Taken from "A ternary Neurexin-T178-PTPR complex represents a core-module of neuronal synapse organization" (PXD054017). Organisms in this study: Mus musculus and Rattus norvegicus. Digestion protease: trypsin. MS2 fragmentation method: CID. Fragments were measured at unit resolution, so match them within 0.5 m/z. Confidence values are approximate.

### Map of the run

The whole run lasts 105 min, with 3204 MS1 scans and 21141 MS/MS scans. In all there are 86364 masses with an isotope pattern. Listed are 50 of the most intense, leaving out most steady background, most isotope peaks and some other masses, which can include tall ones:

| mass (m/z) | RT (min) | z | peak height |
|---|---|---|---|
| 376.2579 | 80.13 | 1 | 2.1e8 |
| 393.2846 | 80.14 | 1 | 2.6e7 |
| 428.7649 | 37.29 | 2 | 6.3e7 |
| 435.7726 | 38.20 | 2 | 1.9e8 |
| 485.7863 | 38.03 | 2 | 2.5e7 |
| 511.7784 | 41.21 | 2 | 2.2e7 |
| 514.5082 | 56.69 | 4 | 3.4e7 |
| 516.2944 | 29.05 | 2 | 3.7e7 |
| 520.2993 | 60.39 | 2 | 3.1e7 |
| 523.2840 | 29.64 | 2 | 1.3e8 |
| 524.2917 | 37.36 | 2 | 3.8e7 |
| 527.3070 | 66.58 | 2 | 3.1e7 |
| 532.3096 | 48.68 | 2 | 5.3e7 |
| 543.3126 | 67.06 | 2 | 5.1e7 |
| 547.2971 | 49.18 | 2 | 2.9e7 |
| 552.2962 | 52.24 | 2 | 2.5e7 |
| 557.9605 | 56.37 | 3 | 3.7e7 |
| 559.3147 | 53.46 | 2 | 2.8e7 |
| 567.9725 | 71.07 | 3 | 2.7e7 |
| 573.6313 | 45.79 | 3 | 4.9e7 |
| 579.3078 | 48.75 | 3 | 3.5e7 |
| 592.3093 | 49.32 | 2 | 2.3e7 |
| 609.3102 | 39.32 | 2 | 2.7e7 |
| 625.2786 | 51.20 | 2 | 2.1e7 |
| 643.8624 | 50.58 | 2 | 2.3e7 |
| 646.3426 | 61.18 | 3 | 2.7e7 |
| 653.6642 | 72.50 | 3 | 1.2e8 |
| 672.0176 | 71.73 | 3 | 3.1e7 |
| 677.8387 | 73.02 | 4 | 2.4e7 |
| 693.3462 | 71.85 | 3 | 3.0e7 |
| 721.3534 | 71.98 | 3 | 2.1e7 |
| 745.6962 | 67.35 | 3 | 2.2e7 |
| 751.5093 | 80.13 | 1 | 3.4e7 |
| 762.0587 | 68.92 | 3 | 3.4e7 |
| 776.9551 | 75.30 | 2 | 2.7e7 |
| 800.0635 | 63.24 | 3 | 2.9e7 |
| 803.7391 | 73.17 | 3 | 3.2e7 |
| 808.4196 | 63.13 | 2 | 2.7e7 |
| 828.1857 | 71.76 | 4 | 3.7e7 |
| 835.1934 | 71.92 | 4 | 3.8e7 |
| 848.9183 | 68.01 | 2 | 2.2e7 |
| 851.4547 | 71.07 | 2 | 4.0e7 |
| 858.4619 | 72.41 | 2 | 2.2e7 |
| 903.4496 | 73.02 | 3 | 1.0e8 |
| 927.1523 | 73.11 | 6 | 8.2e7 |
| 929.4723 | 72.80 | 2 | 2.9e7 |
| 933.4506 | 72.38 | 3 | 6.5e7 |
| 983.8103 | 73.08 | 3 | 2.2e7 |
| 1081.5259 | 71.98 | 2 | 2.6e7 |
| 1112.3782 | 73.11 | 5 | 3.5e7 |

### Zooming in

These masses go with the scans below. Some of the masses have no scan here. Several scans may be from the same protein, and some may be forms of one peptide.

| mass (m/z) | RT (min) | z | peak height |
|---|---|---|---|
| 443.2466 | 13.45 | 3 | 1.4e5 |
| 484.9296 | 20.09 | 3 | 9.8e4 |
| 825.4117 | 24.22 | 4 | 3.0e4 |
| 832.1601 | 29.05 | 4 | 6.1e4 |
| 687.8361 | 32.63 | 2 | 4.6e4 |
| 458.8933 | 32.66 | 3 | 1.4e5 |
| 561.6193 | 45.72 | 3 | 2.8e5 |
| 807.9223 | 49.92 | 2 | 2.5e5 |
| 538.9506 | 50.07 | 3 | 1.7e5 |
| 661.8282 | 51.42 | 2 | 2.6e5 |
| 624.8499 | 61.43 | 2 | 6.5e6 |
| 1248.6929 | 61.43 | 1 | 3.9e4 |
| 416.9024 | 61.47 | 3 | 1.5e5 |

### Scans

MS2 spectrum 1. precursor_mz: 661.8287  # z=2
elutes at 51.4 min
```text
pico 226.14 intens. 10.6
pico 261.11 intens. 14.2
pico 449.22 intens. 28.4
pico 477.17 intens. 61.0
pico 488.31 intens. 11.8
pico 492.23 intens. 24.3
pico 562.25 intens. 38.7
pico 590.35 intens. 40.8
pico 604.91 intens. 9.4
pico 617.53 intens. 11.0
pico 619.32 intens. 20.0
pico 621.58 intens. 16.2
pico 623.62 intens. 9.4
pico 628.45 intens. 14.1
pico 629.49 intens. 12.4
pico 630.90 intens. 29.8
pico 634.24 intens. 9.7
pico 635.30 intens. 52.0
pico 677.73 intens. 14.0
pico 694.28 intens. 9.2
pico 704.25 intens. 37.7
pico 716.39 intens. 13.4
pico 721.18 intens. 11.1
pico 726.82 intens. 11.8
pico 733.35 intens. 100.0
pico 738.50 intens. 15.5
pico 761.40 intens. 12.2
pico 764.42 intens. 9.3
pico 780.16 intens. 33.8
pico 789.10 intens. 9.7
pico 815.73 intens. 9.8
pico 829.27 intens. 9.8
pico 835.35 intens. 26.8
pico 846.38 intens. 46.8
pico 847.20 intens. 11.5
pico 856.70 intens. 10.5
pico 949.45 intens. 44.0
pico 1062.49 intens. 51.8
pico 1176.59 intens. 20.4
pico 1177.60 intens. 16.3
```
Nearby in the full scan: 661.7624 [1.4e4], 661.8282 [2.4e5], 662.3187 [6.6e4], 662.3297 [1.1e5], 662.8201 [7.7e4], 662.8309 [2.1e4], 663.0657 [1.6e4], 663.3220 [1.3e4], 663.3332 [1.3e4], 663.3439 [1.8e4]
First choice: [Gln->pyro-Glu]-QLDHINMNINK
How sure: 0.50
Next best: [Gln->pyro-Glu]-QLDHINMNLNK (prob. 0.50)
Leucine and isoleucine cannot be told apart here.
Source protein: Erbin (Erbin, Q80TH2)
Interpreted peaks (first sequence): {"261.11": "y2 +NK", "488.31": "y4 +NI", "619.32": "y5 +M", "733.35": "y6 +N", "846.38": "y7 +I", "492.23": "y8²⁺ +H", "477.17": "b4", "590.35": "b5 +I", "704.25": "b6 +N", "835.35": "b7 +M", "949.45": "b8 +N", "1062.49": "b9 +I", "1176.59": "b10 +N", "716.39": "y6-NH3", "449.22": "a4", "847.20": "y7 13C", "1177.60": "b10 13C"}

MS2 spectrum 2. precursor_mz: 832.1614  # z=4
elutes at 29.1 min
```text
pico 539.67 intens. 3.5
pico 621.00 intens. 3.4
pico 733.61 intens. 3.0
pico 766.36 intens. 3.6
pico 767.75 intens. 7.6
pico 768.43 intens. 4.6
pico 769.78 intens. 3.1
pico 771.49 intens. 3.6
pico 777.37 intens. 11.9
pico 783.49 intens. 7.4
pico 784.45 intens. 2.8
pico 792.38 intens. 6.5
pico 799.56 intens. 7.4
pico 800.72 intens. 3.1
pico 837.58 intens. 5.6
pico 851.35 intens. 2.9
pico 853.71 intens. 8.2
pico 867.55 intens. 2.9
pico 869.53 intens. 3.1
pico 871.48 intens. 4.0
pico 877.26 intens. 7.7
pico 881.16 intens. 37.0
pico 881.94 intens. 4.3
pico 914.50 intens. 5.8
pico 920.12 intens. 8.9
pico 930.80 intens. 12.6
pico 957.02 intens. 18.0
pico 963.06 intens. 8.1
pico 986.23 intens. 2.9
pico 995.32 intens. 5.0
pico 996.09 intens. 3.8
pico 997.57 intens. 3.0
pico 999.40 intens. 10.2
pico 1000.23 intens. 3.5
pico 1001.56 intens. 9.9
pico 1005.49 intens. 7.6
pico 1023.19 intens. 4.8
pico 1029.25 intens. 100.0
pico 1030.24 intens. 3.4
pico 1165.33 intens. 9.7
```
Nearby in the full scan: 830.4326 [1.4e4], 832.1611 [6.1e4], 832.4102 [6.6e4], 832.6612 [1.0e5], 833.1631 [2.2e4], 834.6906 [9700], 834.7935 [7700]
First choice: IQAQQQATKPSK[Formyl]EVSGPNETSSPGSEKPSGSR
How sure: 0.20
Next best: IQAQQQATKPS[Formyl]KEVSGPNETSSPGSEKPSGSR (prob. 0.15)
These differ only in where the modification sits.
Source protein: SRC kinase signaling inhibitor 1 (Srcin1, Q9QWI6), if the peptide is right
Interpreted peaks (first sequence): {"1001.56": "y10", "837.58": "y17²⁺", "881.16": "y18²⁺ +S", "930.80": "y19²⁺ +V", "1165.33": "y23²⁺", "777.37": "y23³⁺", "853.71": "y25³⁺ +TK", "920.12": "y27³⁺ +QA", "1029.25": "y30³⁺ +AQQ", "768.43": "b7", "869.53": "b8 +T", "997.57": "b9 +K", "999.40": "y29-H2O³⁺", "851.35": "b8-H2O"}

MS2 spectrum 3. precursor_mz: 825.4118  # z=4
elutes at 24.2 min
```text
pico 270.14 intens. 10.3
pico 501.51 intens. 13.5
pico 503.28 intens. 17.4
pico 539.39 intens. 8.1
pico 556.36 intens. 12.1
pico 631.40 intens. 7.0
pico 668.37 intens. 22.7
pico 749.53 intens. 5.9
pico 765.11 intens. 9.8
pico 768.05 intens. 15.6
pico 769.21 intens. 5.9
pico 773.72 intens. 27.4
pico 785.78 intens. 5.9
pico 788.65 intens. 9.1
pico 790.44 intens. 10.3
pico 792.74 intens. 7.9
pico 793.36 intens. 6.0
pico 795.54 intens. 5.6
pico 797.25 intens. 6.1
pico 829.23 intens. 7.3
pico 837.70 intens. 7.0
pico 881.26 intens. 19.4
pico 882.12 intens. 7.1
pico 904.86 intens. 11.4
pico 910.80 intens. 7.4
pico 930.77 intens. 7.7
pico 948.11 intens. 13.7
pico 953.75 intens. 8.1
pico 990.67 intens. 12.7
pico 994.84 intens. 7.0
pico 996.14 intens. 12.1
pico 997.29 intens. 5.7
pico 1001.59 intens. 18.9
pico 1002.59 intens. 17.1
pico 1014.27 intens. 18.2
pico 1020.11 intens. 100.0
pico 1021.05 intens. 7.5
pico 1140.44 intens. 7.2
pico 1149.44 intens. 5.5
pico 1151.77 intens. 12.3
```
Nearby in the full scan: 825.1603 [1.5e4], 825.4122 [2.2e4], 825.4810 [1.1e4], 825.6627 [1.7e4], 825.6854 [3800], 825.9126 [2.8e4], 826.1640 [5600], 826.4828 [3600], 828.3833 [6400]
First choice: IQAQQQATKPSKEVSGPNETSSPGSEKPSGSR isolated at M+1
How sure: 0.80
Next best: IQAQQQATKPSKEVSGPN[Deamidated]ETSSPGSEKPSGSR (prob. 0.05)
A deamidated peptide is hard to tell from a heavier isotope of the unmodified one.
Source protein: SRC kinase signaling inhibitor 1 (Srcin1, Q9QWI6)
Interpreted peaks (first sequence): {"503.28": "y5", "631.40": "y6 +K", "1001.59": "y10", "501.51": "y10²⁺", "837.70": "y17²⁺", "930.77": "y19²⁺ +VS", "768.05": "y23³⁺", "910.80": "y27³⁺", "996.14": "y29³⁺ +QQ", "1149.44": "b22²⁺", "881.26": "y18²⁺ or b17-H2O²⁺"}

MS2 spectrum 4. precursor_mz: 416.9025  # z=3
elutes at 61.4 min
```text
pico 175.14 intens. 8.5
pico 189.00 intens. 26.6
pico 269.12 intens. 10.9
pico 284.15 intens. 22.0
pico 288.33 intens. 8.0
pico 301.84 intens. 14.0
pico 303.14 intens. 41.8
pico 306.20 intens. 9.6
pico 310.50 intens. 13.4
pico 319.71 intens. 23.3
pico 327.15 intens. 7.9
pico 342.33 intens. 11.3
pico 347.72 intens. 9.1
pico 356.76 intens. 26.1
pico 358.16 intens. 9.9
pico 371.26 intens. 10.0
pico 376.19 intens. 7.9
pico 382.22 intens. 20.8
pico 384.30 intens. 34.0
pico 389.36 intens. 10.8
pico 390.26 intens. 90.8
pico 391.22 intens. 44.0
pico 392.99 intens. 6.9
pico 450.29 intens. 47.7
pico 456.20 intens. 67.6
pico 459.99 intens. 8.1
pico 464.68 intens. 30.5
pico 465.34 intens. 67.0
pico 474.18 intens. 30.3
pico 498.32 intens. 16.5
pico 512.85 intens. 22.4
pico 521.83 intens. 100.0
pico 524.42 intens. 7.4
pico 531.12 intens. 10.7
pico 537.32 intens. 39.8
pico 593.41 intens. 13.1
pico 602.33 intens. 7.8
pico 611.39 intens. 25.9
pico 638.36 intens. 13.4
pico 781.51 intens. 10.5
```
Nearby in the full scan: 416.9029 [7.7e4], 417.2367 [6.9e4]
First choice: TSIPVLTSFGAR
How sure: 0.99
Next best: nothing close
Source protein: SRC kinase signaling inhibitor 1 (Srcin1, Q9QWI6)
Interpreted peaks: {"175.14": "y1 +R", "303.14": "y3 +GA", "450.29": "y4 +F", "537.32": "y5 +S", "269.12": "y5²⁺", "638.36": "y6 +T", "319.71": "y6²⁺", "376.19": "y7²⁺ +L", "531.12": "y10²⁺ +IPV", "189.00": "b2 +TS", "498.32": "b5 +IPV", "611.39": "b6 +L", "306.20": "b6²⁺", "356.76": "b7²⁺ +T", "284.15": "b3-H2O", "593.41": "b6-H2O", "347.72": "b7-H2O²⁺", "781.51": "b8-H2O", "464.68": "b9-H2O²⁺", "371.26": "a4", "474.18": "y9²⁺ or b9²⁺"}

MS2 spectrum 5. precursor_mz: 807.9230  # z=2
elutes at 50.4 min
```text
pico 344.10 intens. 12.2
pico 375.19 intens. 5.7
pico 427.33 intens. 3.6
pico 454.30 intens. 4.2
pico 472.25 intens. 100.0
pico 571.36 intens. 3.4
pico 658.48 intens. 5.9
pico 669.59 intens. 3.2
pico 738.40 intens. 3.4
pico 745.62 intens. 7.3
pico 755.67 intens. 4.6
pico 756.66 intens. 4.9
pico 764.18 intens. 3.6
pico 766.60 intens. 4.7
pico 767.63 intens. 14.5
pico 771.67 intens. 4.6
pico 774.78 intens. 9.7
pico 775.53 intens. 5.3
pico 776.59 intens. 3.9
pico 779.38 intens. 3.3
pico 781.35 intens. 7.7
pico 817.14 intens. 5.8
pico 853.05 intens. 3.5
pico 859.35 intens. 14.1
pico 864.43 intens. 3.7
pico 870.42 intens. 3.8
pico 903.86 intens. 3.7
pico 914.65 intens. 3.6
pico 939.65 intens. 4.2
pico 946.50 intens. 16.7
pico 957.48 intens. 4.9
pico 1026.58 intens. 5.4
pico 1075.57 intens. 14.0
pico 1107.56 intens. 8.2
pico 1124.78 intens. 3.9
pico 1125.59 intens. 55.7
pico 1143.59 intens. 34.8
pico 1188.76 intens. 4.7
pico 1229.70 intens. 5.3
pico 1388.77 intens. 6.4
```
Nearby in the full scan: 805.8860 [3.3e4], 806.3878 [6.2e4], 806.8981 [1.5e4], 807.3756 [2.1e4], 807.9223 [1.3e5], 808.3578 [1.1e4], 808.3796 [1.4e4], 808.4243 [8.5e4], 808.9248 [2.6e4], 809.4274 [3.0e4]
First choice: IIAELESGGSSVPPMK
How sure: 0.99
Next best: nothing close
Source protein: SRC kinase signaling inhibitor 1 (Srcin1, Q9QWI6)
Interpreted peaks: {"375.19": "y3 +PMK", "472.25": "y4 +P", "571.36": "y5 +V", "658.48": "y6 +S", "745.62": "y7 +S", "859.35": "y9 +GG", "946.50": "y10 +S", "1075.57": "y11 +E", "1188.76": "y12 +L", "1388.77": "y14 +AE", "427.33": "b4", "669.59": "b6 +LE", "756.66": "b7 +S", "870.42": "b9 +GG", "957.48": "b10 +S", "1143.59": "b12 +SV", "454.30": "y4-H2O", "738.40": "b7-H2O", "939.65": "b10-H2O", "1026.58": "b11-H2O", "1125.59": "b12-H2O"}

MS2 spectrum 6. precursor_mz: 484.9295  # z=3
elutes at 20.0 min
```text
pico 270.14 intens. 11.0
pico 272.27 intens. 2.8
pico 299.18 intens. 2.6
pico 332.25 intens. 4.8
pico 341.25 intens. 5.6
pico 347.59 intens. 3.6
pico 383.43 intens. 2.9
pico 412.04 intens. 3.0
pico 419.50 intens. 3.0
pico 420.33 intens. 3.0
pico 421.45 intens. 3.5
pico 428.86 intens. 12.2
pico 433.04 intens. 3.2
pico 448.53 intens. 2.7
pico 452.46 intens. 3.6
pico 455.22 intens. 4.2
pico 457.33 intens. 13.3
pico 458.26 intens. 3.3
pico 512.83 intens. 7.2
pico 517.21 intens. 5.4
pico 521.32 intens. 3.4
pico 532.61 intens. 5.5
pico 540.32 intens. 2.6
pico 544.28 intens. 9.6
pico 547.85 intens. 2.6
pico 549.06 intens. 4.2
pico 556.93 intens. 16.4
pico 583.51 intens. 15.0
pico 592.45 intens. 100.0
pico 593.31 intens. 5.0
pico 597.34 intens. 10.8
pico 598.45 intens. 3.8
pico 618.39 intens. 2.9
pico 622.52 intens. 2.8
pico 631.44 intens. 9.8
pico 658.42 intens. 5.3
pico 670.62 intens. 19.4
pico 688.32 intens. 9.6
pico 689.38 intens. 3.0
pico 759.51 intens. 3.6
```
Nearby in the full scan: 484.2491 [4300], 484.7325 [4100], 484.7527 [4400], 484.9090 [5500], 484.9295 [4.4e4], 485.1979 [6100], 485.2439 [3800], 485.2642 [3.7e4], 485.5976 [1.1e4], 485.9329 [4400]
First choice: LK[Formyl]AAQGPAGSPDKGK
How sure: 0.50
Next best: [Formyl]-LKAAQGPAGSPDKGK (prob. 0.35)
These differ only in where the modification sits.
Source protein: SRC kinase signaling inhibitor 1 (Srcin1, Q9QWI6)
Interpreted peaks (first sequence): {"332.25": "y3 +KGK", "544.28": "y5 +PD", "631.44": "y6 +S", "688.32": "y7 +G", "759.51": "y8 +A", "428.86": "y9²⁺ +P", "457.33": "y10²⁺ +G", "521.32": "y11²⁺ +Q", "556.93": "y12²⁺ +A", "592.45": "y13²⁺ +A", "670.62": "y14²⁺ +K[Formyl]", "270.14": "b2 +LK[Formyl]", "341.25": "b3 +A", "540.32": "b5 +AQ", "597.34": "b6 +G", "455.22": "b10²⁺", "583.51": "y13-H2O²⁺", "598.45": "b6 13C", "689.38": "y7 13C"}

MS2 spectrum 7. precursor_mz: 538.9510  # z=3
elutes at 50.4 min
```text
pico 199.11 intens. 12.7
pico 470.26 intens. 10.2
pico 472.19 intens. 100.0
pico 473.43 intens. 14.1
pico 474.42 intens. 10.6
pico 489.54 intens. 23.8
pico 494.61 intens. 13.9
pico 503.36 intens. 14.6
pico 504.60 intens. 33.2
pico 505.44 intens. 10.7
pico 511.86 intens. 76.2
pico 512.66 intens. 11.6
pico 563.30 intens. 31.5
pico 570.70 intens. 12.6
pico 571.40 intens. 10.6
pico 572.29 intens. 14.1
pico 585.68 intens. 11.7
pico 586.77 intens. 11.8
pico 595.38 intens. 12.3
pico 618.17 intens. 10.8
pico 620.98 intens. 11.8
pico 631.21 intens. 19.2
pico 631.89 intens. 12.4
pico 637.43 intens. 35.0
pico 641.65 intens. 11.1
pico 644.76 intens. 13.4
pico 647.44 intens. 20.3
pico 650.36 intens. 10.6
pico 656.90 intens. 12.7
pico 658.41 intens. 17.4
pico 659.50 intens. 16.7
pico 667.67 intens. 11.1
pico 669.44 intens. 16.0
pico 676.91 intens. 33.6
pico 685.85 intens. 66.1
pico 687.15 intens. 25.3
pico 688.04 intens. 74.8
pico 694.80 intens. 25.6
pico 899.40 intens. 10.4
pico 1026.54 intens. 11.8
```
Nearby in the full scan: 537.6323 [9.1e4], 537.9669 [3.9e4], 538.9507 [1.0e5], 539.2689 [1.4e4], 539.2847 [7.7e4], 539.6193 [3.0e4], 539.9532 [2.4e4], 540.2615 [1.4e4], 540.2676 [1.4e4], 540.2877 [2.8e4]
Same neutral mass as scan 5, in a different charge state and at about the same time. Shared peaks include that scan's y4, y5 and y6.
First choice: IIAELESGGSSVPPMK
How sure: 0.90
Next best: nothing close
Source protein: SRC kinase signaling inhibitor 1 (Srcin1, Q9QWI6)
Interpreted peaks: {"472.19": "y4", "571.40": "y5 +V", "658.41": "y6 +S", "694.80": "y14²⁺", "572.29": "b12²⁺", "620.98": "b13²⁺ +P", "650.36": "y13-H2O²⁺", "685.85": "y14-H2O²⁺", "470.26": "b10-H2O²⁺", "1026.54": "b11-H2O", "563.30": "b12-H2O²⁺", "199.11": "a2", "669.44": "b6 or b14²⁺"}

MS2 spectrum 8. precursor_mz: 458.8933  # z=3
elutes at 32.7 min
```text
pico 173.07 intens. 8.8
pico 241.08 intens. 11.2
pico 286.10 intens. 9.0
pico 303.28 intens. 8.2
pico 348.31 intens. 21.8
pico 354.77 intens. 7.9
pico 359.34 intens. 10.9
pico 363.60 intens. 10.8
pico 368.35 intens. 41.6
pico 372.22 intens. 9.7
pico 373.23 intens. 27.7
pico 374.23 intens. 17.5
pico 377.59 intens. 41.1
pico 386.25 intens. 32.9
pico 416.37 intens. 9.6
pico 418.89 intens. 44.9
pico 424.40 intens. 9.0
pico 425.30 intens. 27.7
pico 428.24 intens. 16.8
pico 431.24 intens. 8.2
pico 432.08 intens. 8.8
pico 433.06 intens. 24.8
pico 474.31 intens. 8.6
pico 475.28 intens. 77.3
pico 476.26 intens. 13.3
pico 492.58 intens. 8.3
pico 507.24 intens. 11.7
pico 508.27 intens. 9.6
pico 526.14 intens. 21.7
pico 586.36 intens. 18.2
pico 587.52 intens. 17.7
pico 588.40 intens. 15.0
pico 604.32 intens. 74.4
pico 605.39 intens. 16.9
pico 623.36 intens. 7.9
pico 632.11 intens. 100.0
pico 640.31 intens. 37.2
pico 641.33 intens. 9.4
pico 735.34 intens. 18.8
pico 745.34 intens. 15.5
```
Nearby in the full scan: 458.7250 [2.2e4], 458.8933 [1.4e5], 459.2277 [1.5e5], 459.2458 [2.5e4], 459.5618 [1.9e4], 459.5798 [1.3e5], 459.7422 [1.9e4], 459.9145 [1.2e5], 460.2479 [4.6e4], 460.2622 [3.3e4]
First choice: SHSITNMETGGLK
How sure: 0.99
Next best: nothing close
Source protein: Erbin (Erbin, Q80TH2)
Interpreted peaks: {"374.23": "y4", "475.28": "y5 +T", "604.32": "y6 +E", "735.34": "y7 +M", "368.35": "y7²⁺", "640.31": "b6", "386.25": "b7²⁺ +M", "586.36": "y6-H2O", "359.34": "y7-H2O²⁺", "416.37": "y8-H2O²⁺", "623.36": "b6-NH3", "425.30": "b4 or y8²⁺", "476.26": "y5 13C", "605.39": "y6 13C", "641.33": "b6 13C"}

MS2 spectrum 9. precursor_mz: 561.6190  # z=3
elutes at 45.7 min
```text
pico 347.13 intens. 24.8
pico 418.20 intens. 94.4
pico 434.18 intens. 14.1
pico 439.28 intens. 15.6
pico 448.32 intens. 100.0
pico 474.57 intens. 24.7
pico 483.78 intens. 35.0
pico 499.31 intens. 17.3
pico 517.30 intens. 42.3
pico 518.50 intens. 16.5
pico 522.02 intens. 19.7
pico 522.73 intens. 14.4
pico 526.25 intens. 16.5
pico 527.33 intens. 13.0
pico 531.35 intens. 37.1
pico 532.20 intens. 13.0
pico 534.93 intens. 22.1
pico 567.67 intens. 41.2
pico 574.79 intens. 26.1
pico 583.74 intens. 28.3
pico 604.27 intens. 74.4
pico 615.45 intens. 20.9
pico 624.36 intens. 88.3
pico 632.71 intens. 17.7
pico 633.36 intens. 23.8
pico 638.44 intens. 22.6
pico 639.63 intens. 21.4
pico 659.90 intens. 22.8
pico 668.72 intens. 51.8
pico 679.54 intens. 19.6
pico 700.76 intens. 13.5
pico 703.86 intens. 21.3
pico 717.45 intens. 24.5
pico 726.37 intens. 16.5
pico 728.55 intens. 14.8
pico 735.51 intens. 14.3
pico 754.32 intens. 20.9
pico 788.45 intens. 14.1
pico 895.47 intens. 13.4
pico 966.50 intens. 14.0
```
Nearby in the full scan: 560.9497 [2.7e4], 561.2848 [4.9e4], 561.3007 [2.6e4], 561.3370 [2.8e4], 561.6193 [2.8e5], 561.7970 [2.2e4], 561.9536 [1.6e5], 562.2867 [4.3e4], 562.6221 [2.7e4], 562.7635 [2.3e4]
First choice: DLHGSQGSLALSVADGR
How sure: 0.99
Next best: nothing close
Source protein: Isoform 2 of Erbin (Erbin, Q80TH2-2)
Interpreted peaks: {"347.13": "y3 +DGR", "418.20": "y4 +A", "517.30": "y5 +V", "604.27": "y6 +S", "717.45": "y7 +L", "788.45": "y8 +A", "638.44": "b6", "895.47": "b9 +GSL", "448.32": "b9²⁺", "966.50": "b10 +A", "483.78": "b10²⁺", "583.74": "b12²⁺ +LS", "633.36": "b13²⁺ +V", "668.72": "b14²⁺ +A", "726.37": "b15²⁺ +D", "499.31": "y5-H2O", "439.28": "b9-H2O²⁺", "531.35": "b11-H2O²⁺", "574.79": "b12-H2O²⁺", "624.36": "b13-H2O²⁺"}

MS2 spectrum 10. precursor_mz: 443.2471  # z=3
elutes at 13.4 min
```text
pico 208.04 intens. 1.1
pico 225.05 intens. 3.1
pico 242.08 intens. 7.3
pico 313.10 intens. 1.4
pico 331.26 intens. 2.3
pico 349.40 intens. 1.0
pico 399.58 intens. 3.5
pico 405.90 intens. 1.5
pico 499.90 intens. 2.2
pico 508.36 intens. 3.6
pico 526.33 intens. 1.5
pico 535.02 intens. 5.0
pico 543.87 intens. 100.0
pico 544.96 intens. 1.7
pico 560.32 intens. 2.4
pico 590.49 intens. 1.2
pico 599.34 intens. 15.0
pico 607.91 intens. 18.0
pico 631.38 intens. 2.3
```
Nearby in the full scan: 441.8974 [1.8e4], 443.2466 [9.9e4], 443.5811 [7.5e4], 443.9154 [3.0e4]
First choice: IQAQQQATKPSK
How sure: 0.99
Next best: nothing close
Source protein: SRC kinase signaling inhibitor 1 (Srcin1, Q9QWI6)
Interpreted peaks: {"331.26": "y3 +PSK", "560.32": "y5 +TK", "631.38": "y6 +A", "508.36": "y9²⁺ +QQQ", "543.87": "y10²⁺ +A", "607.91": "y11²⁺ +Q", "242.08": "b2 +IQ", "225.05": "b2-NH3"}

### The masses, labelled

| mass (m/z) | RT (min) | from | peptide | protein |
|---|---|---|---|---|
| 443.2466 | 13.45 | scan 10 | IQAQQQATKPSK | Srcin1 |
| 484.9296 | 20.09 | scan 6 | LK[Formyl]AAQGPAGSPDKGK (site uncertain) | Srcin1 |
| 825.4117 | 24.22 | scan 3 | IQAQQQATKPSKEVSGPNETSSPGSEKPSGSR isolated at M+1 (uncertain) | Srcin1 |
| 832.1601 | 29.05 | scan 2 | IQAQQQATKPSK[Formyl]EVSGPNETSSPGSEKPSGSR (only a guess) | Srcin1, if the peptide is right |
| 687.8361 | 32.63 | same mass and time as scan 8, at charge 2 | SHSITNMETGGLK | Erbin |
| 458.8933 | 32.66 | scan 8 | SHSITNMETGGLK | Erbin |
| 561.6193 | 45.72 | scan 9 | DLHGSQGSLALSVADGR | Erbin |
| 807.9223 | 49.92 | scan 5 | IIAELESGGSSVPPMK | Srcin1 |
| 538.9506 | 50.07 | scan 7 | IIAELESGGSSVPPMK | Srcin1 |
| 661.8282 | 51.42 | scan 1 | [Gln->pyro-Glu]-QLDHINMNINK (I or L uncertain) | Erbin |
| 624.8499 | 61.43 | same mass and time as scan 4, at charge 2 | TSIPVLTSFGAR | Srcin1 |
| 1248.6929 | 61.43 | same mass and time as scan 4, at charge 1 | TSIPVLTSFGAR | Srcin1 |
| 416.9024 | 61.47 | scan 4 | TSIPVLTSFGAR | Srcin1 |

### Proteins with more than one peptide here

- Scans 1 and 8: 2 peptides of Erbin (Erbin, Q80TH2). These scans cover residues 756-766 and 867-879 of its 1402 residues.
- Scans 3, 4, 5, 6, 7 and 10: 5 peptides of SRC kinase signaling inhibitor 1 (Srcin1, Q9QWI6). These scans cover residues 1152-1167, 1176-1190 and 1201-1244 of its 1250 residues. Scan 2 may belong here too.